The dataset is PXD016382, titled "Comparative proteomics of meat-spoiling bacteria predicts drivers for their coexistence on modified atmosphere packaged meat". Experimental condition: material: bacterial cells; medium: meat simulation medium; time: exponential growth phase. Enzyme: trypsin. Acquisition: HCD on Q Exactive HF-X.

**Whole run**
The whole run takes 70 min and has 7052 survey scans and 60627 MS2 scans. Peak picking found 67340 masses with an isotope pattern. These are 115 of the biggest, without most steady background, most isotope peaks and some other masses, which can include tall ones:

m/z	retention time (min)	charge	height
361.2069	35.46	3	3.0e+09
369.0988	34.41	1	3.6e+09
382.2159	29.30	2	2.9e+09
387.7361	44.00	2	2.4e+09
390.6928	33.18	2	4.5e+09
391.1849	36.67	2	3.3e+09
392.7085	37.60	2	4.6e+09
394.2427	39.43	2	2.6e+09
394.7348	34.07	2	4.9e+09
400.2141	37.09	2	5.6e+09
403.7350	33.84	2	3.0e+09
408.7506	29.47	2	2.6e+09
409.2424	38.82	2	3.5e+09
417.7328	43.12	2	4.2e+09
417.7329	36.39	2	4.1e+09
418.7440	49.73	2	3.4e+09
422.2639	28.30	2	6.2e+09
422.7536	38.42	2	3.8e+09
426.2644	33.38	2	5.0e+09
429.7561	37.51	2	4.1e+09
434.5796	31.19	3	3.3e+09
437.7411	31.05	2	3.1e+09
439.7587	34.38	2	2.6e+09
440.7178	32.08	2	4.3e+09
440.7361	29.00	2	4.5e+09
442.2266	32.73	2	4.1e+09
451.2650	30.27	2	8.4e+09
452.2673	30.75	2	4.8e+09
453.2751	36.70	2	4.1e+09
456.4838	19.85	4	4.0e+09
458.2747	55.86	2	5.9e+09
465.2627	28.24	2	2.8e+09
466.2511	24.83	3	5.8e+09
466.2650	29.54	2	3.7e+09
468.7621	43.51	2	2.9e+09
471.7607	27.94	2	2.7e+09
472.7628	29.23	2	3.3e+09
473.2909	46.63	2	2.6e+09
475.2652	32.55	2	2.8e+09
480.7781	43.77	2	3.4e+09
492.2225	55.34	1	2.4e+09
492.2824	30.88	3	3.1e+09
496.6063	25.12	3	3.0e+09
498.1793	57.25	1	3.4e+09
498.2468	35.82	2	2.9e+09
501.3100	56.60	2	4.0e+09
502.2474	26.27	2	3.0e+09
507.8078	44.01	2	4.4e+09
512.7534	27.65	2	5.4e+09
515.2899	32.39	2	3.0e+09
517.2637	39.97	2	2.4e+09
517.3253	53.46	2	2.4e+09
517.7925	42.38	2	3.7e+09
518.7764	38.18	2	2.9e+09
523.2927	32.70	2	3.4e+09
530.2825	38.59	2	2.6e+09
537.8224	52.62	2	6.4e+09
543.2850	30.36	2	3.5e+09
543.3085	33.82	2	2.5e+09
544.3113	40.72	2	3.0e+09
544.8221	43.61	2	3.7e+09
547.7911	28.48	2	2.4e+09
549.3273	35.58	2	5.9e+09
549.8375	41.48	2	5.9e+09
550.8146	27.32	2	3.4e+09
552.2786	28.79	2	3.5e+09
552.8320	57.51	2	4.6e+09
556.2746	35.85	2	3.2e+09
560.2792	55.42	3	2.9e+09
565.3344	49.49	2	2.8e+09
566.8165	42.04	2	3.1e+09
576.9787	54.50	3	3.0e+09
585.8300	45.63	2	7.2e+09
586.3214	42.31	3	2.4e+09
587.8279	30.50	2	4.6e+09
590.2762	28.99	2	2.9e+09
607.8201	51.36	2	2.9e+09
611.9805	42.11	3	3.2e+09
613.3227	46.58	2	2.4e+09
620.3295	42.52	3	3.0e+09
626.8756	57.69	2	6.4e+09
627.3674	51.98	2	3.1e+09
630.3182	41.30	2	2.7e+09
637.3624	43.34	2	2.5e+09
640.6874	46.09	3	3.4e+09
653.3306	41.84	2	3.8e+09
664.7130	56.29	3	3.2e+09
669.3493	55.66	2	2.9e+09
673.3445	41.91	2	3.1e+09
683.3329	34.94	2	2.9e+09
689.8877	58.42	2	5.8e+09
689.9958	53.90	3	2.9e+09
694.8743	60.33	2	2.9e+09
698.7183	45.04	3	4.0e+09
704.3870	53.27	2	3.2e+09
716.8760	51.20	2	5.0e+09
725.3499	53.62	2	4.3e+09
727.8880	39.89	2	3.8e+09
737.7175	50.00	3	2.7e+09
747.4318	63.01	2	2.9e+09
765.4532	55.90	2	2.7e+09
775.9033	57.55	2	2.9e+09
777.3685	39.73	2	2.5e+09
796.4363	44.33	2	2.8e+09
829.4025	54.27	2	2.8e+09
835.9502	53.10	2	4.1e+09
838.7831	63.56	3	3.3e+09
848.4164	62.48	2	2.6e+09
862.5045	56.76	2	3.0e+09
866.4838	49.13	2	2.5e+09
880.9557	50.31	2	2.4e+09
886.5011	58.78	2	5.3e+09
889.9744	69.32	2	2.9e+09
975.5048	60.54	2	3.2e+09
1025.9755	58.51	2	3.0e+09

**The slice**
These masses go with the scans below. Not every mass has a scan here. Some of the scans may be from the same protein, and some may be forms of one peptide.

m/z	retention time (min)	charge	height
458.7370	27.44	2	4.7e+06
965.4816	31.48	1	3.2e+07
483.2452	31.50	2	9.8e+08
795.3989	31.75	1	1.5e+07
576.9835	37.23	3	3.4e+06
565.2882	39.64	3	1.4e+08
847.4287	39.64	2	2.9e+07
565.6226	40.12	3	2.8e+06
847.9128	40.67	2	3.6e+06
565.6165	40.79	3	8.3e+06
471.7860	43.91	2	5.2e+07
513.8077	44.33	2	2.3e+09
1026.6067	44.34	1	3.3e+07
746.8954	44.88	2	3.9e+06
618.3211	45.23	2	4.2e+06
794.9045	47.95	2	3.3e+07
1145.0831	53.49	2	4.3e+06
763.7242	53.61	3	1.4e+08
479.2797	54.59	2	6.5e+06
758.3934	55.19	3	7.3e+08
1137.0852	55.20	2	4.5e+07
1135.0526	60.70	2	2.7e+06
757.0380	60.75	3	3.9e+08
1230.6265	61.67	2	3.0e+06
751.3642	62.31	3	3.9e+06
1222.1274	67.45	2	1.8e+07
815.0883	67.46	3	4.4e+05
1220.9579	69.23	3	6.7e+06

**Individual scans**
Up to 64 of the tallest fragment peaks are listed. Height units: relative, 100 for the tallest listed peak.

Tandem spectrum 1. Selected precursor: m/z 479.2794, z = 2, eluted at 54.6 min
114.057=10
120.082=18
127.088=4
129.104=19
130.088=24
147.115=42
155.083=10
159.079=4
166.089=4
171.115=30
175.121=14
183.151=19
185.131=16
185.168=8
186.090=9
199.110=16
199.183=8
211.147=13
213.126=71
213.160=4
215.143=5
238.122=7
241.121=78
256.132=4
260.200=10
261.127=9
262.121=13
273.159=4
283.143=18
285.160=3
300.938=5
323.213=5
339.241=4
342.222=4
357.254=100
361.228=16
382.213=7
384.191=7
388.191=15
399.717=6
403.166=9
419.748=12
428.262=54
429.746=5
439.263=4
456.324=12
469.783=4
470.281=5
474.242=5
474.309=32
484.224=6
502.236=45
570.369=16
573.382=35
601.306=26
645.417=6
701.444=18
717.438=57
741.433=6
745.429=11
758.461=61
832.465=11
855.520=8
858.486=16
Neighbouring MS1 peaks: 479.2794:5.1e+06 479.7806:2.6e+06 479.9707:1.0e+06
Annotation: 147.12: y1 +K | 260.20: y2 +I | 357.25: y3 +P | 456.32: y4 +V | 570.37: y5 +N | 717.44: y6 +F | 832.47: y7 +D | 241.12: b2 +[+26.0157]-VD | 388.19: b3 +F | 502.24: b4 +N | 601.31: b5 +V | 129.10: y1-H2O | 130.09: y1-NH3 | 339.24: y3-H2O | 484.22: b4-H2O | 213.13: a2 | 474.24: a4 | 183.15: internal PI-CO | 211.15: internal PI | 262.12: internal FN | 120.08: imm F
Ranking:
1) [+26.0157]-VDFNVPIK	probable, 90%

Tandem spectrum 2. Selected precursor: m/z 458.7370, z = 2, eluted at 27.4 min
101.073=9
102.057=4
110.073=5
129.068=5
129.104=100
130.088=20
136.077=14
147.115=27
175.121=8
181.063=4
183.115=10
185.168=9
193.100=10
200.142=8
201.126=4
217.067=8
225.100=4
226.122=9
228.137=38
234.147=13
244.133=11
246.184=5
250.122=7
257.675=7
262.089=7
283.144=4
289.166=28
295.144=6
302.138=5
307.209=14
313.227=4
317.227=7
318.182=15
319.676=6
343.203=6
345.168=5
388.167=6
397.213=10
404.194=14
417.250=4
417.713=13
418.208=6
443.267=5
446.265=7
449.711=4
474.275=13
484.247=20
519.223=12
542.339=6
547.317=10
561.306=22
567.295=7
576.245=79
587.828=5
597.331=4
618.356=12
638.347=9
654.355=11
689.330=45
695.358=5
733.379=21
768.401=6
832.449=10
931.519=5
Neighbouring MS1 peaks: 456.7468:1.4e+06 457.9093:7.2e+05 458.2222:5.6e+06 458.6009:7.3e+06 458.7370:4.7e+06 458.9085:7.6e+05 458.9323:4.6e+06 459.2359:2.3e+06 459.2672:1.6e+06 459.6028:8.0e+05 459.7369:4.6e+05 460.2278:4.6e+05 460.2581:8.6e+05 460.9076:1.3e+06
Annotation: 175.12: y1 +R | 289.17: y2 +N | 404.19: y3 +D | 519.22: y4 +N[+0.9840] | 576.25: y5 +G | 689.33: y6 +I | 345.17: y6(2+) | 129.07: b2 +AG | 228.14: b3 +V | 101.07: a2 | 200.14: a3
Ranking:
1) AGVIGN[+0.9840]DNR	probable, 90%

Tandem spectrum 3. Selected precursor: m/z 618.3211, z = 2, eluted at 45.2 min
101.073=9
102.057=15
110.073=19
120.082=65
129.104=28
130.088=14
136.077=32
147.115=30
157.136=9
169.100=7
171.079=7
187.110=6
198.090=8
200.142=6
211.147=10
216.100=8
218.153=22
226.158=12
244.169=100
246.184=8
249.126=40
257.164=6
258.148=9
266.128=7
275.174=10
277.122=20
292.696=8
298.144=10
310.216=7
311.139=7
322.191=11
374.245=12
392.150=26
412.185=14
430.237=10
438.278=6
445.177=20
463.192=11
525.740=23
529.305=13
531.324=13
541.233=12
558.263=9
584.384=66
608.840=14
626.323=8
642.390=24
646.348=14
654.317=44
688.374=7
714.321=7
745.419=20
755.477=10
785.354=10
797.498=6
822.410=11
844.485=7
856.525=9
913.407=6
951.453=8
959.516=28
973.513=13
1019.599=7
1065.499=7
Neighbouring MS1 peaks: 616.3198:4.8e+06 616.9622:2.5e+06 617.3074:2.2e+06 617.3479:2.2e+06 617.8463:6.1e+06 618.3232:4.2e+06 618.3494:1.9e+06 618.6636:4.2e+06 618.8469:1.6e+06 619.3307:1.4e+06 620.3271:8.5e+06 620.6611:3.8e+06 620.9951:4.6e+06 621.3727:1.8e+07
Annotation: 147.12: y1 +K | 246.18: y2 +V | 531.32: y5 +GVE | 646.35: y6 +D | 745.42: y7 +V | 844.49: y8 +V | 959.52: y9 +D | 277.12: b2 +FE | 392.15: b3 +D | 129.10: y1-H2O | 130.09: y1-NH3 | 249.13: a2 | 102.06: imm E | 120.08: imm F
Ranking:
1) FEDVVDGVEVK	confident, 99%

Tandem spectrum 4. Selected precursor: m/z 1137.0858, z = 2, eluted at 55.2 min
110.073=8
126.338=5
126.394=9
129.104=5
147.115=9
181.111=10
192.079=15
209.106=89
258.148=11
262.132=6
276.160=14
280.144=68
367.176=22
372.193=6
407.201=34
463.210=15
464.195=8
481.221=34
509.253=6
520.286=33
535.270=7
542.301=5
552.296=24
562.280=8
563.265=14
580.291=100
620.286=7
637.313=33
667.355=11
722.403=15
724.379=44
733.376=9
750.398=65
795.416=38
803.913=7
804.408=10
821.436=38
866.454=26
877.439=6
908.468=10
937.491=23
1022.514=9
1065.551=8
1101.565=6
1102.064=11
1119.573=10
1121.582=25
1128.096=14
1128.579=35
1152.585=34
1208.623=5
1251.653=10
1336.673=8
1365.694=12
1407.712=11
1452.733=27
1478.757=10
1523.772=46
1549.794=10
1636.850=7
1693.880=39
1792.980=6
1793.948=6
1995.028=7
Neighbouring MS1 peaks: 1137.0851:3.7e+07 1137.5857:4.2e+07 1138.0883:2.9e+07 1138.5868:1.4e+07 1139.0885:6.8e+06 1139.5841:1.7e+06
Annotation: 147.12: y1 +K | 276.16: y2 +E | 407.20: y3 +M | 520.29: y4 +L | 667.36: y5 +F | 724.38: y6 +G | 795.42: y7 +A | 866.45: y8 +A | 937.49: y9 +A | 1065.55: y10 +Q | 1152.59: y11 +S | 1251.65: y12 +V | 1365.69: y13 +N | 1452.73: y14 +S | 1523.77: y15 +A | 1636.85: y16 +I | 1693.88: y17 +G | 1101.57: y22(2+) | 209.11: b2 +AH | 280.14: b3 +A | 367.18: b4 +S | 481.22: b5 +N | 580.29: b6 +V | 637.31: b7 +G | 750.40: b8 +I | 821.44: b9 +A | 908.47: b10 +S | 1022.51: b11 +N | 1121.58: b12 +V | 1208.62: b13 +S | 1336.67: b14 +Q | 1407.71: b15 +A | 1478.76: b16 +A | 1549.79: b17 +A | 803.91: b18(2+) +G | 877.44: b19(2+) +F | 129.10: y1-H2O | 258.15: y2-H2O | 262.13: b3-H2O | 463.21: b5-H2O | 464.20: b5-NH3 | 562.28: b6-H2O | 563.27: b6-NH3 | 620.29: b7-NH3 | 733.38: b8-NH3 | 804.41: b9-NH3 | 181.11: a2 | 552.30: a6 | 722.40: a8 | 1128.58: precursor-NH3(2+) | 372.19: internal ASNV | 110.07: imm H | 1102.06: y22(2+)+i
Ranking:
1) AHASNVGIASNVSQAAAGFLMEK	confident, 99%

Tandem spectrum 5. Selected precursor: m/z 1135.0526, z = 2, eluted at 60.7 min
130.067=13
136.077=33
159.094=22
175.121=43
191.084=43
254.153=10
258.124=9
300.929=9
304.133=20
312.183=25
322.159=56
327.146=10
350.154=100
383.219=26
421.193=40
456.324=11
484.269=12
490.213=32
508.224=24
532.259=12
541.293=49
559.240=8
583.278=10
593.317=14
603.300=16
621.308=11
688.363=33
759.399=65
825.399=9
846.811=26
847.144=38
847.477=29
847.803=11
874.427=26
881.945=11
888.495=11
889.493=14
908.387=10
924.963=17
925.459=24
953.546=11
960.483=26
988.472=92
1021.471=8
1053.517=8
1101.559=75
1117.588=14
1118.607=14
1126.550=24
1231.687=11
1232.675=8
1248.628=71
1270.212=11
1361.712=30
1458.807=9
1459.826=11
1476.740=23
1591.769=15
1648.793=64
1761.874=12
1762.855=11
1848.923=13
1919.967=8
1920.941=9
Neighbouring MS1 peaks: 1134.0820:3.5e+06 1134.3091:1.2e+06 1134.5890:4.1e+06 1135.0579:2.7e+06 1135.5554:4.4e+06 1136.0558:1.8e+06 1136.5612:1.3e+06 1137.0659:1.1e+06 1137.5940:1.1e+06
Annotation: 175.12: y1 +R | 312.18: y2 +H | 383.22: y3 +A | 484.27: y4 +T | 541.29: y5 +G | 688.36: y6 +F | 759.40: y7 +A | 874.43: y8 +D | 988.47: y9 +N | 1101.56: y10 +I | 1248.63: y11 +F | 1361.71: y12 +L | 1476.74: y13 +D | 1591.77: y14 +D | 1648.79: y15 +G | 1761.87: y16 +L | 1848.92: y17 +S | 924.96: y17(2+) | 1919.97: y18 +A | 960.48: y18(2+) | 1053.52: y19(2+) +W | 350.15: b2 +YW | 421.19: b3 +A | 508.22: b4 +S | 621.31: b5 +L | 908.39: b8 +GDD | 1021.47: b9 +L | 490.21: b4-H2O | 603.30: b5-H2O | 322.16: a2 | 593.32: a5 | 1126.55: precursor-NH3(2+) | 136.08: imm Y | 159.09: imm W | 925.46: y17(2+)+i
Ranking:
1) YWASLGDDLFINDAFGTAHR	confident, 99%

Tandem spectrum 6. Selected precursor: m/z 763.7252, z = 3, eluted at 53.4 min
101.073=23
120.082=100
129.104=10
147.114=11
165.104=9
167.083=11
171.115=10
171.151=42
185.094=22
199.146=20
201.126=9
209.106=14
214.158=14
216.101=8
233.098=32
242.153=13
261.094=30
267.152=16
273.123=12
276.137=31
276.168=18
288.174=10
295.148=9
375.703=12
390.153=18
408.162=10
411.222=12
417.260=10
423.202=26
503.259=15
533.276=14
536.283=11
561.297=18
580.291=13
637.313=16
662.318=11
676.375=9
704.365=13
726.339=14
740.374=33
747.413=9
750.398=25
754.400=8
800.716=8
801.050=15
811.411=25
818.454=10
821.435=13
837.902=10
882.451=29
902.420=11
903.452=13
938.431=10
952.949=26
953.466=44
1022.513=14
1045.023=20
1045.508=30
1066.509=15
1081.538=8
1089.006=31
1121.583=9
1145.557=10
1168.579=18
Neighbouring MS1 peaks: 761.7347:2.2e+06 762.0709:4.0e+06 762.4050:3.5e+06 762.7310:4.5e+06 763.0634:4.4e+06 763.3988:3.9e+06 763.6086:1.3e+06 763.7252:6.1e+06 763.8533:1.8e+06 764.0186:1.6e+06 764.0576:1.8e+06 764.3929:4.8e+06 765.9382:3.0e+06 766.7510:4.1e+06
Relative to scan 4, this peptide measures about 16.00 Da heavier. The peaks in common include that scan's b2, b6, b7, b8, b9, b11, b12 and y1. Moved by the same mass: scan 4's y4 to 536.28, y6 to 740.37, y7 to 811.41, y8 to 882.45, y10 to 1081.54.
Annotation: 147.11: y1 +K | 536.28: y4 +LM[+15.9949]E | 740.37: y6 +GF | 811.41: y7 +A | 882.45: y8 +A | 1081.54: y10 +QA | 1168.58: y11 +S | 209.11: b2 +AH | 580.29: b6 | 637.31: b7 +G | 750.40: b8 +I | 375.70: b8(2+) | 821.44: b9 +A | 411.22: b9(2+) | 1022.51: b11 +SN | 1121.58: b12 +V | 561.30: b12(2+) | 704.37: b15(2+) +SQA | 129.10: y1-H2O | 676.38: y6-CH4SO | 747.41: y7-CH4SO | 818.45: y8-CH4SO | 242.15: internal GIA | 273.12: internal ASN | 276.14: internal AGF | 101.07: imm Q | 120.08: imm F
Ranking:
1) AHASNVGIASNVSQAAAGFLM[+15.9949]EK	confident, 99%

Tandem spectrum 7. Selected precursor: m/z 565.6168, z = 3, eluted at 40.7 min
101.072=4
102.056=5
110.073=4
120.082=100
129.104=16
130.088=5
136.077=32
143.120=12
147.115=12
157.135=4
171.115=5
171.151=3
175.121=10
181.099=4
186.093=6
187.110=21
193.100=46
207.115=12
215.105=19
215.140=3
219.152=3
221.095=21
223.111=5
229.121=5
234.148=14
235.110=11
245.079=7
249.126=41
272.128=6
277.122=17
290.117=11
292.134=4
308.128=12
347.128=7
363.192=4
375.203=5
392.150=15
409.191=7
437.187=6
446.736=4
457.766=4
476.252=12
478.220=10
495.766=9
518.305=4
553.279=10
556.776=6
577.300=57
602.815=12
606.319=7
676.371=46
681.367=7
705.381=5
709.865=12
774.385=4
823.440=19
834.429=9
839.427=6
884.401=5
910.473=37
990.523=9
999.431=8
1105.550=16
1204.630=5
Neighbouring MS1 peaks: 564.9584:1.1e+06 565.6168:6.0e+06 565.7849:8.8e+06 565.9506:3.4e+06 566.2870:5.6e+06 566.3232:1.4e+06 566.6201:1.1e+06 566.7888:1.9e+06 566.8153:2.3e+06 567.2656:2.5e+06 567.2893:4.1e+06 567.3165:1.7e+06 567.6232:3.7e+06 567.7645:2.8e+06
Compared with scan 3, this peptide measures about 459.20 Da heavier. Shared peaks include that scan's b2, b3 and y1. Shifted by that mass: that scan's y2 to 705.38 (y6 here), y5 to 990.52 (y9 here), y6 to 1105.55 (y10 here), y7 to 1204.63 (y11 here).
Annotation: 147.12: y1 +K | 234.15: y2 +S | 363.19: y3 +E | 478.22: y4 +N[+0.9840] | 606.32: y5 +K | 705.38: y6 +V | 834.43: y7 +E | 990.52: y9 +GV | 495.77: y9(2+) | 1105.55: y10 +D | 553.28: y10(2+) | 1204.63: y11 +V | 602.82: y11(2+) | 709.87: y13(2+) +DV | 774.39: y14(2+) +E | 277.12: b2 +FE | 392.15: b3 +D | 129.10: y1-H2O | 130.09: y1-NH3 | 249.13: a2 | 272.13: internal VDG | 102.06: imm E | 120.08: imm F
Ranking:
1) FEDVVDGVEVKN[+0.9840]ESK	confident, 99%

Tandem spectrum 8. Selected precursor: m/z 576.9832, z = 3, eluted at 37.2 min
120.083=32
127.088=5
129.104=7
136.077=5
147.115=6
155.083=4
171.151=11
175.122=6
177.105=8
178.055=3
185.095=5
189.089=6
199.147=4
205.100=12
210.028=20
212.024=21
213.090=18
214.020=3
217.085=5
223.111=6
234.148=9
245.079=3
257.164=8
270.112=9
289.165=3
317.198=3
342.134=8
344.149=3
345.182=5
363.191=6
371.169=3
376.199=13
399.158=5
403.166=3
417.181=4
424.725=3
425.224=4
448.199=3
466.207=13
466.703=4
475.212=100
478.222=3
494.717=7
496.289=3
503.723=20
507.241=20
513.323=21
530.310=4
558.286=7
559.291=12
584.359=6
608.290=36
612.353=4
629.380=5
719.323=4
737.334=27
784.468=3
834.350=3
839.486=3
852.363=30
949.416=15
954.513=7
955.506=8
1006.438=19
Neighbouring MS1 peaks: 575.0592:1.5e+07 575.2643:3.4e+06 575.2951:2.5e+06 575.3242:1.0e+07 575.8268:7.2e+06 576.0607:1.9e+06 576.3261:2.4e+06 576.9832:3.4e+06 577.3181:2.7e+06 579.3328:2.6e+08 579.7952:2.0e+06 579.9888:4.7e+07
Annotation: 175.12: y1 +R | 317.20: y3 +AA | 513.32: y5 +PV | 257.16: y5(2+) | 584.36: y6 +A | 217.09: b2 +SE | 496.29: y5-NH3 | 189.09: a2
Ranking:
1) SEDDKKELSLAPVAAR	probable, 90%

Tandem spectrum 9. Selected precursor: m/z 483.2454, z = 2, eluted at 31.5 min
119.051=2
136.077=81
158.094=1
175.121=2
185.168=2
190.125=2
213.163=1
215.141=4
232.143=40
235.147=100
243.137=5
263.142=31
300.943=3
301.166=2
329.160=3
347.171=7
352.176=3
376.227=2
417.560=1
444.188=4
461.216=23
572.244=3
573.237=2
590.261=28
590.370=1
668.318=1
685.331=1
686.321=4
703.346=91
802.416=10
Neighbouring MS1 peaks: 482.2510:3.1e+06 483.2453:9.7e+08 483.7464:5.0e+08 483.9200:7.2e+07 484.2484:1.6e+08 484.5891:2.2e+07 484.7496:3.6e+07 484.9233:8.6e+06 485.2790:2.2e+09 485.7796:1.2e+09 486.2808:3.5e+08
Annotation: 175.12: y1 +R | 232.14: y2 +G | 347.17: y3 +N[+0.9840] | 461.22: y4 +N | 590.26: y5 +E | 703.35: y6 +L | 352.18: y6(2+) | 802.42: y7 +V | 263.14: b2 +YV | 376.23: b3 +L | 158.09: y1-NH3 | 329.16: y3-H2O | 444.19: y4-NH3 | 572.24: y5-H2O | 573.24: y5-NH3 | 685.33: y6-H2O | 686.32: y6-NH3 | 235.15: a2 | 185.17: internal VL-CO | 213.16: internal VL | 215.14: internal LE-CO | 243.14: internal LE | 136.08: imm Y
Ranking:
1) YVLENN[+0.9840]GR	confident, 99%

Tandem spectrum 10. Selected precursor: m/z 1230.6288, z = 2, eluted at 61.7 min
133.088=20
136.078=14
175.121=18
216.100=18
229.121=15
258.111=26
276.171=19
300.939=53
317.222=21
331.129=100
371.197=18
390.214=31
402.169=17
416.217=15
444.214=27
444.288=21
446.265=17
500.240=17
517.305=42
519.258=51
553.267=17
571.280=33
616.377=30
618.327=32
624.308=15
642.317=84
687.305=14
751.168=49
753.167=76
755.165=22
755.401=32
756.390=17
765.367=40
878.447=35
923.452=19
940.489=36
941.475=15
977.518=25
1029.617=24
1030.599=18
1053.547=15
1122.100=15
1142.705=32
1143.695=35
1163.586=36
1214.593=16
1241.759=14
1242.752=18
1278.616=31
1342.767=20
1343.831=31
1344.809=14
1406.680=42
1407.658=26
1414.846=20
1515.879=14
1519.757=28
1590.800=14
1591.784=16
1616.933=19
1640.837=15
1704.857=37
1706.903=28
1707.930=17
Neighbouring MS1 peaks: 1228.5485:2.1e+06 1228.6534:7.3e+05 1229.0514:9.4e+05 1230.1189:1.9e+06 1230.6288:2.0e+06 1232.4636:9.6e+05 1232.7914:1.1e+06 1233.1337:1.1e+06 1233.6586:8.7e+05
Annotation: 175.12: y1 +R | 276.17: y2 +T | 390.21: y3 +N | 519.26: y4 +E | 618.33: y5 +V | 765.37: y6 +M[+15.9949] | 878.45: y7 +L | 977.52: y8 +V | 1163.59: y10 +GE | 1278.62: y11 +D | 1406.68: y12 +Q | 1519.76: y13 +L | 1590.80: y14 +A | 1704.86: y15 +N | 258.11: b3 +GAE | 371.20: b4 +L | 500.24: b5 +E | 571.28: b6 +A | 642.32: b7 +A | 755.40: b8 +I | 940.49: b10 +NA | 1640.84: y15-CH4SO | 553.27: b6-H2O | 624.31: b7-H2O | 923.45: b10-NH3 | 216.10: internal NT | 229.12: internal EV | 444.21: internal VENT
Ranking:
1) GAELEAAINALQDGEVLM[+15.9949]VENTR via the M+1 peak	confident, 99%

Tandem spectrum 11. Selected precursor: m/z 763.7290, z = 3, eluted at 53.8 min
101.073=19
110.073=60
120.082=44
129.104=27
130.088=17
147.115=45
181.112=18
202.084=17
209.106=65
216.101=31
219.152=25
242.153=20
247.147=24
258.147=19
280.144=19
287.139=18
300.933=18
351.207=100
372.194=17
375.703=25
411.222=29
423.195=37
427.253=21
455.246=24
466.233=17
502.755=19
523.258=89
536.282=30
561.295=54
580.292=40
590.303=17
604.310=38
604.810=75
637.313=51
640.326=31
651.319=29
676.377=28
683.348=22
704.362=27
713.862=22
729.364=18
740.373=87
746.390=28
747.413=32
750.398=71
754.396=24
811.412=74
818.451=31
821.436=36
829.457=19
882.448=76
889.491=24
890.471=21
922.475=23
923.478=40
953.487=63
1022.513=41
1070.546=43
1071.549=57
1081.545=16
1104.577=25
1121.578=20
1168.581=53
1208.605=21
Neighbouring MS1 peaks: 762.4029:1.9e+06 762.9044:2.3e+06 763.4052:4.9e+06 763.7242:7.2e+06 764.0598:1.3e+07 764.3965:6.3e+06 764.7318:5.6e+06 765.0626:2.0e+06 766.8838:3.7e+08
The same precursor as scan 6 and at about the same time. Shared peaks include scan 6's b15(2+), y1, y4, y6, y7, y8, y10 and y11.
Annotation: 147.12: y1 +K | 423.20: y3 +M[+15.9949]E | 536.28: y4 +L | 683.35: y5 +F | 740.37: y6 +G | 811.41: y7 +A | 882.45: y8 +A | 953.49: y9 +A | 1081.55: y10 +Q | 1168.58: y11 +S | 209.11: b2 +AH | 280.14: b3 +A | 580.29: b6 +SNV | 637.31: b7 +G | 750.40: b8 +I | 375.70: b8(2+) | 821.44: b9 +A | 411.22: b9(2+) | 1022.51: b11 +SN | 1121.58: b12 +V | 561.30: b12(2+) | 1208.61: b13 +S | 604.81: b13(2+) | 704.36: b15(2+) +QA | 129.10: y1-H2O | 130.09: y1-NH3 | 258.15: y2-H2O | 676.38: y6-CH4SO | 747.41: y7-CH4SO | 818.45: y8-CH4SO | 889.49: y9-CH4SO | 1104.58: y11-CH4SO | 502.76: b11-H2O(2+) | 181.11: a2 | 202.08: internal SN | 216.10: internal SQ | 242.15: internal GIA | 287.14: internal SQA | 372.19: internal ASNV | 101.07: imm Q | 110.07: imm H | 120.08: imm F
Ranking:
1) AHASNVGIASNVSQAAAGFLM[+15.9949]EK	probable, 90%

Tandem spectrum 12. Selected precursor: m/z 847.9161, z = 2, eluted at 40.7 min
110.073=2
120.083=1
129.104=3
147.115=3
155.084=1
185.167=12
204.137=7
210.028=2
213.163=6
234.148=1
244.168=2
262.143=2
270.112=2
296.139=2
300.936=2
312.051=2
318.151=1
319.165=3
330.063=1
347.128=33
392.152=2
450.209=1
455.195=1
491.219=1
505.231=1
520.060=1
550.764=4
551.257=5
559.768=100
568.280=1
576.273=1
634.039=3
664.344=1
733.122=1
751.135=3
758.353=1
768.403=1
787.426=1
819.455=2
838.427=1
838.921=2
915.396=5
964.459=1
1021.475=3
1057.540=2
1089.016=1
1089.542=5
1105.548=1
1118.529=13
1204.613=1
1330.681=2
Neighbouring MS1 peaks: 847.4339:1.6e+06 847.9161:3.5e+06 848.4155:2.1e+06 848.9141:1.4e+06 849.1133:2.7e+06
Annotation: 147.12: y1 +K | 234.15: y2 +S | 1105.55: y10 | 1204.61: y11 +V | 392.15: b3 +FED | 491.22: b4 +V | 129.10: y1-H2O | 838.92: precursor-H2O(2+) | 120.08: imm F
Ranking:
1) FEDVVDGVEVKN[+0.9840]ESK	possible, 50%

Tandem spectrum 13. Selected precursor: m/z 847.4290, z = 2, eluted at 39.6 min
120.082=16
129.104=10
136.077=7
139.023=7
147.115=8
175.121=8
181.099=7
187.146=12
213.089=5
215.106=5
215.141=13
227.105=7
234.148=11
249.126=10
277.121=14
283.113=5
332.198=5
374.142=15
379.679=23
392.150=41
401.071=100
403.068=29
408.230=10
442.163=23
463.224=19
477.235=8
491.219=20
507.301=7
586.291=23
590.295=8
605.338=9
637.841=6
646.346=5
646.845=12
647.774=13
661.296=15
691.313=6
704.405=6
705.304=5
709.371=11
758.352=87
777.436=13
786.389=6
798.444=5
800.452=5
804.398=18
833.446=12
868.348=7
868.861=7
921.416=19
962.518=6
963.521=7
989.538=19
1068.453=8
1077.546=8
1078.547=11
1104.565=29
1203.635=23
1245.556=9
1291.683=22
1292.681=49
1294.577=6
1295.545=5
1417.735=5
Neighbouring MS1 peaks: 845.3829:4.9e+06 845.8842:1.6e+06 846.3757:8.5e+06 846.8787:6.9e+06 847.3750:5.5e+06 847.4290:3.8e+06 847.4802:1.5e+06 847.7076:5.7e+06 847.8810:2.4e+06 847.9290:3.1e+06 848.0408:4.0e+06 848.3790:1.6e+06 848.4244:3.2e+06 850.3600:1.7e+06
Against scan 7, this peptide measures about 0.99 Da lighter. The peaks in common include that scan's b2, b3, y1 and y2. Moved by the same mass: that scan's y4 to 477.24, y5 to 605.34, y6 to 704.41, y7 to 833.45, y9 to 989.54.
Annotation: 147.12: y1 +K | 234.15: y2 +S | 477.24: y4 +NE | 605.34: y5 +K | 704.41: y6 +V | 833.45: y7 +E | 989.54: y9 +GV | 1104.57: y10 +D | 1203.64: y11 +V | 1417.74: y13 +DV | 709.37: y13(2+) | 277.12: b2 +FE | 392.15: b3 +D | 491.22: b4 +V | 590.30: b5 +V | 129.10: y1-H2O | 374.14: b3-H2O | 249.13: a2 | 463.22: a4 | 120.08: imm F
Ranking:
1) FEDVVDGVEVKNESK	confident, 99%

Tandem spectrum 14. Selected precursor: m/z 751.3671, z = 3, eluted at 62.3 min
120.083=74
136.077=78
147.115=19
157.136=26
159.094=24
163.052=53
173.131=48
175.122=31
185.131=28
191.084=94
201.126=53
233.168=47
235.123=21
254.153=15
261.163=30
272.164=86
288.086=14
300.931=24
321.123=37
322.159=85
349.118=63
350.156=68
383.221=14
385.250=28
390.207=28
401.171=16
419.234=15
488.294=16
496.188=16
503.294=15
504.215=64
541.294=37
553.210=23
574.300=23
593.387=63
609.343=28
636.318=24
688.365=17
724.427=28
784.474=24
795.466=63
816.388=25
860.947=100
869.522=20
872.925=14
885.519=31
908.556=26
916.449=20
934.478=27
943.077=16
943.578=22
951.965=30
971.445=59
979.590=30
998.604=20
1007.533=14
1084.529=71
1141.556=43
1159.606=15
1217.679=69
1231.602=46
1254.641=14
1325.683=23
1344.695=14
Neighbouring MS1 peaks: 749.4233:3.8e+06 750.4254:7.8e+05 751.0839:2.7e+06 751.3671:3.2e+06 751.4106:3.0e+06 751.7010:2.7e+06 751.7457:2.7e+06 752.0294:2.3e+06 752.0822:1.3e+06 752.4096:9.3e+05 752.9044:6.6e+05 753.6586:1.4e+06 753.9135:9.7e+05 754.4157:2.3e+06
Annotation: 175.12: y1 +R | 383.22: y3 +AH | 541.29: y5 +GT | 688.37: y6 +F | 971.45: y9 +N[-17.0265]DA | 1084.53: y10 +I | 1231.60: y11 +F | 1344.70: y12 +L | 816.39: y15(2+) +GDD | 872.93: y16(2+) +L | 916.45: y17(2+) +S | 951.97: y18(2+) +A | 350.16: b2 +YW | 322.16: a2 | 254.15: internal ASL-H2O | 272.16: internal ASL | 288.09: internal GDD | 401.17: internal LGDD | 120.08: imm F | 136.08: imm Y | 159.09: imm W
Ranking:
1) YWASLGDDLFIN[-17.0265]DAFGTAHR	possible, 40%

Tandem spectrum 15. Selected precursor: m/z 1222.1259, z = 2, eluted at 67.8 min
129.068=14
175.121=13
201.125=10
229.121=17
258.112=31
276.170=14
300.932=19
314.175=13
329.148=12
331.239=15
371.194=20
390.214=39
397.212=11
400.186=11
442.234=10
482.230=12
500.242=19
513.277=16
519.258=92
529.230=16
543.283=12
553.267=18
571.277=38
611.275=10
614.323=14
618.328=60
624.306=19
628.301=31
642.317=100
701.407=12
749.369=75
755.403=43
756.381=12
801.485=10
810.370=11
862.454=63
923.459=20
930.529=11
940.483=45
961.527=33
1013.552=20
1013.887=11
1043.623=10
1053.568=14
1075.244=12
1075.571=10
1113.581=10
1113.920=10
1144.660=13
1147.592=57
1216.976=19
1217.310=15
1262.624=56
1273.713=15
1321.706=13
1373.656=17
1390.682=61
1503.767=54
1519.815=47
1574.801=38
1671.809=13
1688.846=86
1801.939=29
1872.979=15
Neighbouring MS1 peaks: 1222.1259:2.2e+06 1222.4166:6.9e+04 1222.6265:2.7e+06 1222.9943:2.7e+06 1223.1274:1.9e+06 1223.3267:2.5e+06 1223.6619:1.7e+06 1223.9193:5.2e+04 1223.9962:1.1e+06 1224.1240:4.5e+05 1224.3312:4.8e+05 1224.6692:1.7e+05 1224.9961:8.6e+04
Annotation: 175.12: y1 +R | 276.17: y2 +T | 390.21: y3 +N | 519.26: y4 +E | 618.33: y5 +V | 749.37: y6 +M | 862.45: y7 +L | 961.53: y8 +V | 1147.59: y10 +GE | 1262.62: y11 +D | 1390.68: y12 +Q | 1503.77: y13 +L | 1574.80: y14 +A | 1688.85: y15 +N | 1801.94: y16 +I | 1872.98: y17 +A | 129.07: b2 +GA | 258.11: b3 +E | 371.19: b4 +L | 500.24: b5 +E | 571.28: b6 +A | 642.32: b7 +A | 755.40: b8 +I | 940.48: b10 +NA | 1053.57: b11 +L | 1373.66: y12-NH3 | 1671.81: y15-NH3 | 482.23: b5-H2O | 553.27: b6-H2O | 624.31: b7-H2O | 923.46: b10-NH3 | 543.28: a6 | 614.32: a7 | 201.13: internal EV-CO | 229.12: internal EV | 314.18: internal AEL
Ranking:
1) GAELEAAINALQDGEVLMVENTR	confident, 99%

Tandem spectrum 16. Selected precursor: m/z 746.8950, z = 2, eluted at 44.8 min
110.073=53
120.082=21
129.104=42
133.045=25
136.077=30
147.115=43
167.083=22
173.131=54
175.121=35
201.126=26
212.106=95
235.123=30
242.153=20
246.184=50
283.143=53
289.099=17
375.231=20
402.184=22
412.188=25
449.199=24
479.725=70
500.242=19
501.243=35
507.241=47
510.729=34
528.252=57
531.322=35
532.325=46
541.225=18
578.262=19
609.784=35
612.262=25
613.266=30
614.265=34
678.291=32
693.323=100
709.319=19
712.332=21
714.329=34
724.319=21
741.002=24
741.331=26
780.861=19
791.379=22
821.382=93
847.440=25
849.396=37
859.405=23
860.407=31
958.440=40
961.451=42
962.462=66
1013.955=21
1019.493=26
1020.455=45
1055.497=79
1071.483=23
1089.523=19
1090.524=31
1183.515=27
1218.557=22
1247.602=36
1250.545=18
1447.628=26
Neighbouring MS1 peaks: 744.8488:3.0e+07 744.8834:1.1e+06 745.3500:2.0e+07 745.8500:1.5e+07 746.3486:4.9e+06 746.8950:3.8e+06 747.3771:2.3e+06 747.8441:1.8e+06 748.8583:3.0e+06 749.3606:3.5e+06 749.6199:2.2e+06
Against scan 3, this peptide measures about 257.15 Da heavier. Shared peaks include scan 3's y1, y2 and y5.
Annotation: 147.12: y1 +K | 246.18: y2 +V | 375.23: y3 +E | 531.32: y5 +GV | 847.44: b7 | 962.46: b8 +D | 1019.49: b9 +G | 1247.60: b11 +VE | 129.10: y1-H2O | 501.24: b9-H2O(2+) | 120.08: imm F
Ranking:
1) TRFEDVVDGVEVK	probable, 85%

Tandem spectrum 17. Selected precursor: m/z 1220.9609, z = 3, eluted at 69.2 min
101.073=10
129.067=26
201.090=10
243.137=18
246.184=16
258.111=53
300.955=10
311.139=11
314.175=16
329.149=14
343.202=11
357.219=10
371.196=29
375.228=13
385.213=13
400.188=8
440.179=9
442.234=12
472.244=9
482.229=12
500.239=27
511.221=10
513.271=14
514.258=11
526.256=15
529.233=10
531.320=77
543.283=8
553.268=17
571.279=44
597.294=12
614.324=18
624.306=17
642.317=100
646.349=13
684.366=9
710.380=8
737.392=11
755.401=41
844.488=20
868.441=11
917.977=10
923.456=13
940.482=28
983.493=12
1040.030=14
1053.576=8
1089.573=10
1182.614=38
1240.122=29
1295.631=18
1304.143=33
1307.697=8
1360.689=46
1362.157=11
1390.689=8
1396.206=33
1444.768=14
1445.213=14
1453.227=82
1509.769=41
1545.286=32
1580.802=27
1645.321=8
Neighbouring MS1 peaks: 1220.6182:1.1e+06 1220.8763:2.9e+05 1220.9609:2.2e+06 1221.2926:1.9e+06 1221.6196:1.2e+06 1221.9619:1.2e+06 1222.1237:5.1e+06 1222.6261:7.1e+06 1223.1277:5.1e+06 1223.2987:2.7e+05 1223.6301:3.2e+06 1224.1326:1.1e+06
Annotation: 246.18: y2 +VK | 375.23: y3 +E | 531.32: y5 +GV | 646.35: y6 +D | 844.49: y8 +VV | 868.44: y15(2+) | 917.98: y16(2+) +V | 983.49: y17(2+) +M | 1040.03: y18(2+) +L | 1089.57: y19(2+) +V | 1182.61: y21(2+) +GE | 1240.12: y22(2+) +D | 1304.14: y23(2+) +Q | 1360.69: y24(2+) +L | 1396.21: y25(2+) +A | 1453.23: y26(2+) +N | 1509.77: y27(2+) +I | 1545.29: y28(2+) +A | 1580.80: y29(2+) +A | 1645.32: y30(2+) +E | 129.07: b2 +GA | 258.11: b3 +E | 371.20: b4 +L | 500.24: b5 +E | 571.28: b6 +A | 642.32: b7 +A | 755.40: b8 +I | 940.48: b10 +NA | 1053.58: b11 +L | 357.22: y3-H2O | 1295.63: y23-NH3(2+) | 482.23: b5-H2O | 553.27: b6-H2O | 624.31: b7-H2O | 737.39: b8-H2O | 923.46: b10-NH3 | 101.07: a2 | 343.20: a4 | 472.24: a5 | 543.28: a6 | 614.32: a7 | 201.09: internal AE | 243.14: internal EL | 314.18: internal AEL | 385.21: internal LEAA
Ranking:
1) GAELEAAINALQDGEVLMVENTRFEDVVDGVEVK via the M+1 peak	confident, 99%

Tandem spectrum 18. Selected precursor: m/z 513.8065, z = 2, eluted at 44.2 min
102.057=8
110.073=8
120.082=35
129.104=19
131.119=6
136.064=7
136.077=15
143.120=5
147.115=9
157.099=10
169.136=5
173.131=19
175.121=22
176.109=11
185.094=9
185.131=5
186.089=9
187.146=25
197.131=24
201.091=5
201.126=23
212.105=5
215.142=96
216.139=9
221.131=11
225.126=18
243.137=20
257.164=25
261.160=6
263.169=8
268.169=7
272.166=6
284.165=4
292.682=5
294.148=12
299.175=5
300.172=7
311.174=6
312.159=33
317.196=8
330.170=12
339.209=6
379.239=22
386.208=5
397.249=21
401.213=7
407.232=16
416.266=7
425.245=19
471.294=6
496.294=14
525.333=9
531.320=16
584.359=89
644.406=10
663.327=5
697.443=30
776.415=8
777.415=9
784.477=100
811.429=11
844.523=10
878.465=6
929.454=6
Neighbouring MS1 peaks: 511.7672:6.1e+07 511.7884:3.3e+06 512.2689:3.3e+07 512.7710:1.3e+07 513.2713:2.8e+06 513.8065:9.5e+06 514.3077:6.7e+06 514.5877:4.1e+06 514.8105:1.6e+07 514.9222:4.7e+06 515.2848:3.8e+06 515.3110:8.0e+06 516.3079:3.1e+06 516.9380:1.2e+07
Relative to scan 8, this peptide measures about 702.33 Da lighter. The peaks in common include that scan's y1, y3, y5(2+) and y6.
Annotation: 175.12: y1 +R | 317.20: y3 +AA | 416.27: y4 +V | 257.16: y5(2+) +P | 584.36: y6 +A | 292.68: y6(2+) | 697.44: y7 +L | 784.48: y8 +S | 243.14: b2 +EL | 330.17: b3 +S | 300.17: y3-NH3 | 496.29: y5-NH3 | 225.13: b2-H2O | 312.16: b3-H2O | 425.25: b4-H2O | 102.06: a1 | 215.14: a2 | 169.14: internal PV-CO | 173.13: internal LS-CO | 185.13: internal LA | 197.13: internal PV | 201.13: internal LS | 268.17: internal APV | 272.17: internal SLA | 339.21: internal APVA
Ranking:
1) ELSLAPVAAR	confident, 99%

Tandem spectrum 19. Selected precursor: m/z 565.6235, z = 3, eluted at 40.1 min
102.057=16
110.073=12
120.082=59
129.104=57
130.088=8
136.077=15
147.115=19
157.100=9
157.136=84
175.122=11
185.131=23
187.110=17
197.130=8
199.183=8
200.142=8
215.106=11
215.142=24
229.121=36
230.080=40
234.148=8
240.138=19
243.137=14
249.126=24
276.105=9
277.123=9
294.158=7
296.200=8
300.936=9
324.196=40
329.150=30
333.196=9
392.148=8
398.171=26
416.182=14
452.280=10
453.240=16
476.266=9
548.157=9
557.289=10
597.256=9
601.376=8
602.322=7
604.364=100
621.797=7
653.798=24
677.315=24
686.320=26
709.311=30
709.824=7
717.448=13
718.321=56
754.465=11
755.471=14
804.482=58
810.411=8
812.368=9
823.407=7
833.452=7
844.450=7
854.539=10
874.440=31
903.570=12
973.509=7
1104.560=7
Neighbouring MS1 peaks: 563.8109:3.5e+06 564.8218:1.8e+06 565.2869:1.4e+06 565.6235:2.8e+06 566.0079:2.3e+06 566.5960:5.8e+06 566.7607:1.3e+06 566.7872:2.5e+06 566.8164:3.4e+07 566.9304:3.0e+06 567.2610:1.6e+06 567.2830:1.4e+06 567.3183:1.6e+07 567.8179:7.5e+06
Annotation: 147.12: y1 +K | 234.15: y2 +S | 833.45: y7 | 1104.56: y10 +DGV | 602.32: y11(2+) +V | 277.12: b2 +FE | 392.15: b3 +D | 129.10: y1-H2O | 130.09: y1-NH3 | 294.16: y5-H2O(2+) | 249.13: a2 | 102.06: imm E | 120.08: imm F
Ranking:
1) FEDVVDGVEVKNESK via the M+1 peak	probable, 85%

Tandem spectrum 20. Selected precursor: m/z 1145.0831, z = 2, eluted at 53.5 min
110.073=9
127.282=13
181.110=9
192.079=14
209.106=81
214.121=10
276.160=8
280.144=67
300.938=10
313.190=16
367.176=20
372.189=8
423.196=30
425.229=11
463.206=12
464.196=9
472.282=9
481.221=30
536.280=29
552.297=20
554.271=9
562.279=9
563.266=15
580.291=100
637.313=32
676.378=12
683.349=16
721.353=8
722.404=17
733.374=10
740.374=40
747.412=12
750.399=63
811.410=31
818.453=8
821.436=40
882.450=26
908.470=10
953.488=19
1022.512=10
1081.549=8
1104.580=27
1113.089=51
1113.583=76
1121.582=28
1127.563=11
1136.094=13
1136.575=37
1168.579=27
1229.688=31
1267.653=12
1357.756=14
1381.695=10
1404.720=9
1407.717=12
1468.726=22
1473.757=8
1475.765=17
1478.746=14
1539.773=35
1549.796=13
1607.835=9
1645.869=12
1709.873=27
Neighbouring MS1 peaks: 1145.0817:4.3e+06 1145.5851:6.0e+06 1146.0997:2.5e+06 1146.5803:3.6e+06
Same neutral mass as scan 6, at another charge and at about the same time. Recurring here: that scan's b11, b12, y4, y6, y7, y8, y10 and y11.
Annotation: 276.16: y2 +EK | 423.20: y3 +M[+15.9949] | 536.28: y4 +L | 683.35: y5 +F | 740.37: y6 +G | 811.41: y7 +A | 882.45: y8 +A | 953.49: y9 +A | 1081.55: y10 +Q | 1168.58: y11 +S | 1267.65: y12 +V | 1381.70: y13 +N | 1468.73: y14 +S | 1539.77: y15 +A | 1709.87: y17 +GI | 209.11: b2 +AH | 280.14: b3 +A | 367.18: b4 +S | 481.22: b5 +N | 580.29: b6 +V | 637.31: b7 +G | 750.40: b8 +I | 821.44: b9 +A | 908.47: b10 +S | 1022.51: b11 +N | 1121.58: b12 +V | 1407.72: b15 +SQA | 1478.75: b16 +A | 1549.80: b17 +A | 472.28: y4-CH4SO | 676.38: y6-CH4SO | 747.41: y7-CH4SO | 818.45: y8-CH4SO | 1104.58: y11-CH4SO | 1404.72: y14-CH4SO | 1475.77: y15-CH4SO | 1645.87: y17-CH4SO | 463.21: b5-H2O | 464.20: b5-NH3 | 562.28: b6-H2O | 563.27: b6-NH3 | 733.37: b8-NH3 | 181.11: a2 | 552.30: a6 | 722.40: a8 | 1113.09: precursor-CH4SO(2+) | 1136.58: precursor-NH3(2+) | 214.12: internal NV | 372.19: internal ASNV | 110.07: imm H | 1113.58: precursor-CH4SO(2+)+i
Ranking:
1) AHASNVGIASNVSQAAAGFLM[+15.9949]EK	confident, 99%

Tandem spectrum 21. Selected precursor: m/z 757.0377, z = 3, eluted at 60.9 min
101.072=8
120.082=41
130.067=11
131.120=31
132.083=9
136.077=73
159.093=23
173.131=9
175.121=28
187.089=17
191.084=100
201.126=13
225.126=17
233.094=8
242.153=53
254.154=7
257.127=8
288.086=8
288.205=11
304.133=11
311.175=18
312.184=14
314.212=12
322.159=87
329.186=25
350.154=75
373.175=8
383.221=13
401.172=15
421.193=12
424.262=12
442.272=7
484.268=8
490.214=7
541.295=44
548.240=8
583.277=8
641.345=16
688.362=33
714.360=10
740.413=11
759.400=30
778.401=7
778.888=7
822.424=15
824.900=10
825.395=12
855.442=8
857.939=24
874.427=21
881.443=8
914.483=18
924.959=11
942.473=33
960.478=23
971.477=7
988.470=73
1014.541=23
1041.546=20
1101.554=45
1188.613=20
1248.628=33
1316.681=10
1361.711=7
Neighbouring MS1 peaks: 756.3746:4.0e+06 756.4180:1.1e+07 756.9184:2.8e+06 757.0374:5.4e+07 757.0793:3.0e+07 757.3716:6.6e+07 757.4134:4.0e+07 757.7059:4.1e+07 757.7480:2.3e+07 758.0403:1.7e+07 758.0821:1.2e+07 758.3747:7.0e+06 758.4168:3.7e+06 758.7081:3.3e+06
The same neutral mass as scan 5, at another charge and at about the same time. The peaks in common include that scan's y7, y8, y9, y10, y11, y12, y17(2+) and y18(2+).
Annotation: 175.12: y1 +R | 312.18: y2 +H | 383.22: y3 +A | 484.27: y4 +T | 541.30: y5 +G | 688.36: y6 +F | 759.40: y7 +A | 874.43: y8 +D | 988.47: y9 +N | 1101.55: y10 +I | 1248.63: y11 +F | 1361.71: y12 +L | 824.90: y15(2+) +GDD | 881.44: y16(2+) +L | 924.96: y17(2+) +S | 960.48: y18(2+) +A | 350.15: b2 +YW | 421.19: b3 +A | 490.21: b4-H2O | 322.16: a2 | 173.13: internal SL-CO | 201.13: internal SL | 288.09: internal GDD | 373.18: internal SLGD | 401.17: internal LGDD | 120.08: imm F | 136.08: imm Y | 159.09: imm W | 825.40: y15(2+)+i
Ranking:
1) YWASLGDDLFINDAFGTAHR	confident, 99%
Probably co-isolated: LQSLIAAQQQFVSDVSHELR, charge 3, m/z 757.08; its peaks: 242.15: b2 | 288.21: y2 | 329.19: b3 | 442.27: b4 | 641.35: y5 | 740.41: y6 | 855.44: y7 | 942.47: y8 | 1041.55: y9 | 1188.61: y10 | 1316.68: y11

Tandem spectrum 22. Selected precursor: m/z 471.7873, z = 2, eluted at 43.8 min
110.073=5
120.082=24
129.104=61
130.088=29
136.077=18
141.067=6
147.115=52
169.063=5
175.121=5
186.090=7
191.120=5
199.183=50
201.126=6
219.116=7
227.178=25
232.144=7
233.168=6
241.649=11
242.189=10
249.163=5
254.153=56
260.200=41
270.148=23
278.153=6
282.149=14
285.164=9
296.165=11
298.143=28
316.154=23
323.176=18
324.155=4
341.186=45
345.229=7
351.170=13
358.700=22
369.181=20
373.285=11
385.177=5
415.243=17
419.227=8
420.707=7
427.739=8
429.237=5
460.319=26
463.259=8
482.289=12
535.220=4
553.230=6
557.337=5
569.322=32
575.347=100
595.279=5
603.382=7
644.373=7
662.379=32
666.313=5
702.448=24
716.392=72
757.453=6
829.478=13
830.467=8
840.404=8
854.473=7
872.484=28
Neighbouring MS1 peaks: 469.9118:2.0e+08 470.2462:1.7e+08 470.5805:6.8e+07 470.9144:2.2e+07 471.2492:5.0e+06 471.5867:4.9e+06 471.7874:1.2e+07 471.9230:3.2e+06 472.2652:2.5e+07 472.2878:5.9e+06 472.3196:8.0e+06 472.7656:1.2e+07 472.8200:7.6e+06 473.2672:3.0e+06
Annotation: 175.12: y1 +R | 232.14: y2 +G | 345.23: y3 +L | 482.29: y4 +H | 241.65: y4(2+) | 569.32: y5 +S | 285.16: y5(2+) | 716.39: y6 +F | 358.70: y6(2+) | 829.48: y7 +L | 415.24: y7(2+) | 227.18: b2 +IL | 199.18: a2 | 110.07: imm H | 120.08: imm F
Ranking:
1) ILFSHLGR	confident, 99%

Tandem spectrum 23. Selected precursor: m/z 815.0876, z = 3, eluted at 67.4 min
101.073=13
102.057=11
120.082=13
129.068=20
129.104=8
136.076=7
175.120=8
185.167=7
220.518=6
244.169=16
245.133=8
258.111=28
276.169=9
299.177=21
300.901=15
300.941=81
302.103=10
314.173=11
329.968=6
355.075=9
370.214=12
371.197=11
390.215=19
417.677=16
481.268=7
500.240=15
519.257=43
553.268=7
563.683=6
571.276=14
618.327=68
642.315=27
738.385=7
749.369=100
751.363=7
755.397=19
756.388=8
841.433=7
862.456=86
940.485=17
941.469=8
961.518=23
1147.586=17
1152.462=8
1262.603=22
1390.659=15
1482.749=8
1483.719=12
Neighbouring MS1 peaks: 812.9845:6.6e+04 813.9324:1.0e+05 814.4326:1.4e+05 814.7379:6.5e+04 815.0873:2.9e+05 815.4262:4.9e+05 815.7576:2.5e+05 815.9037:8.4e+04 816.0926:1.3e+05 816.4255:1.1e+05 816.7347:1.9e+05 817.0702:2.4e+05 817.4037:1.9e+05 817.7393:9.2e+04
Same neutral mass as scan 15, in a different charge state and at about the same time. The peaks in common include scan 15's y4, y5, y6, y7, y8, y10, y11 and y12.
Annotation: 175.12: y1 +R | 276.17: y2 +T | 390.22: y3 +N | 519.26: y4 +E | 618.33: y5 +V | 749.37: y6 +M | 862.46: y7 +L | 961.52: y8 +V | 481.27: y8(2+) | 1147.59: y10 +GE | 1262.60: y11 +D | 1390.66: y12 +Q | 129.07: b2 +GA | 258.11: b3 +E | 371.20: b4 +L | 500.24: b5 +E | 571.28: b6 +A | 642.32: b7 +A | 755.40: b8 +I | 940.49: b10 +NA | 553.27: b6-H2O | 101.07: a2 | 245.13: internal LM | 299.18: internal AIN | 302.10: internal DGE | 314.17: internal AEL | 370.21: internal AAIN | 102.06: imm E
Ranking:
1) GAELEAAINALQDGEVLMVENTR	confident, 99%

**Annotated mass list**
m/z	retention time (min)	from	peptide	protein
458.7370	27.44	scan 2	AGVIGN[+0.9840]DNR	pgk
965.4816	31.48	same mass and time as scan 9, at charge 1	YVLENN[+0.9840]GR	pgk
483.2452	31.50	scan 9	YVLENN[+0.9840]GR	pgk
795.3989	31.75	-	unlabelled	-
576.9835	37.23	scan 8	SEDDKKELSLAPVAAR	pgk
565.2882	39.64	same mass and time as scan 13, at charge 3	FEDVVDGVEVKNESK	pgk
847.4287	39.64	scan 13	FEDVVDGVEVKNESK	pgk
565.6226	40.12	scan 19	FEDVVDGVEVKNESK via the M+1 peak	pgk
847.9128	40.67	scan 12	FEDVVDGVEVKN[+0.9840]ESK (only a guess)	pgk, if the peptide is right
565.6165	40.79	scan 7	FEDVVDGVEVKN[+0.9840]ESK	pgk
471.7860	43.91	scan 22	ILFSHLGR	pgk
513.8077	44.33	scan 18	ELSLAPVAAR	pgk
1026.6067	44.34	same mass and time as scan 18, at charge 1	ELSLAPVAAR	pgk
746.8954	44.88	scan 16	TRFEDVVDGVEVK	pgk
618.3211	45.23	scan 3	FEDVVDGVEVK	pgk
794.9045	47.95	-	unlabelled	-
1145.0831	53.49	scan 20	AHASNVGIASNVSQAAAGFLM[+15.9949]EK	pgk
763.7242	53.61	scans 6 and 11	AHASNVGIASNVSQAAAGFLM[+15.9949]EK	pgk
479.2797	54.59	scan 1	[+26.0157]-VDFNVPIK	pgk
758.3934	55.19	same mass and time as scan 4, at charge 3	AHASNVGIASNVSQAAAGFLMEK	pgk
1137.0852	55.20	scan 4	AHASNVGIASNVSQAAAGFLMEK	pgk
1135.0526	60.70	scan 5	YWASLGDDLFINDAFGTAHR	pgk
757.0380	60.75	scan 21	YWASLGDDLFINDAFGTAHR	pgk
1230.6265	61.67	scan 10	GAELEAAINALQDGEVLM[+15.9949]VENTR via the M+1 peak	pgk
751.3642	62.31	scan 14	YWASLGDDLFIN[-17.0265]DAFGTAHR (only a guess)	pgk, if the peptide is right
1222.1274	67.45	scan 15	GAELEAAINALQDGEVLMVENTR	pgk
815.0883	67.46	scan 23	GAELEAAINALQDGEVLMVENTR	pgk
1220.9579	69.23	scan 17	GAELEAAINALQDGEVLMVENTRFEDVVDGVEVK via the M+1 peak	pgk

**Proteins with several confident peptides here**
- Scans 1, 2, 3, 4, 5, 6, 7, 8, 9, 10, 11, 13, 15, 16, 17, 18, 19, 20, 21, 22 and 23: 13 peptides of Phosphoglycerate kinase (pgk, A0AB35G0F9). These scans cover residues 20-36, 46-53, 55-62, 65-80, 97-134 and 142-184 of its 405 residues. Scans 12 and 14 may belong here too.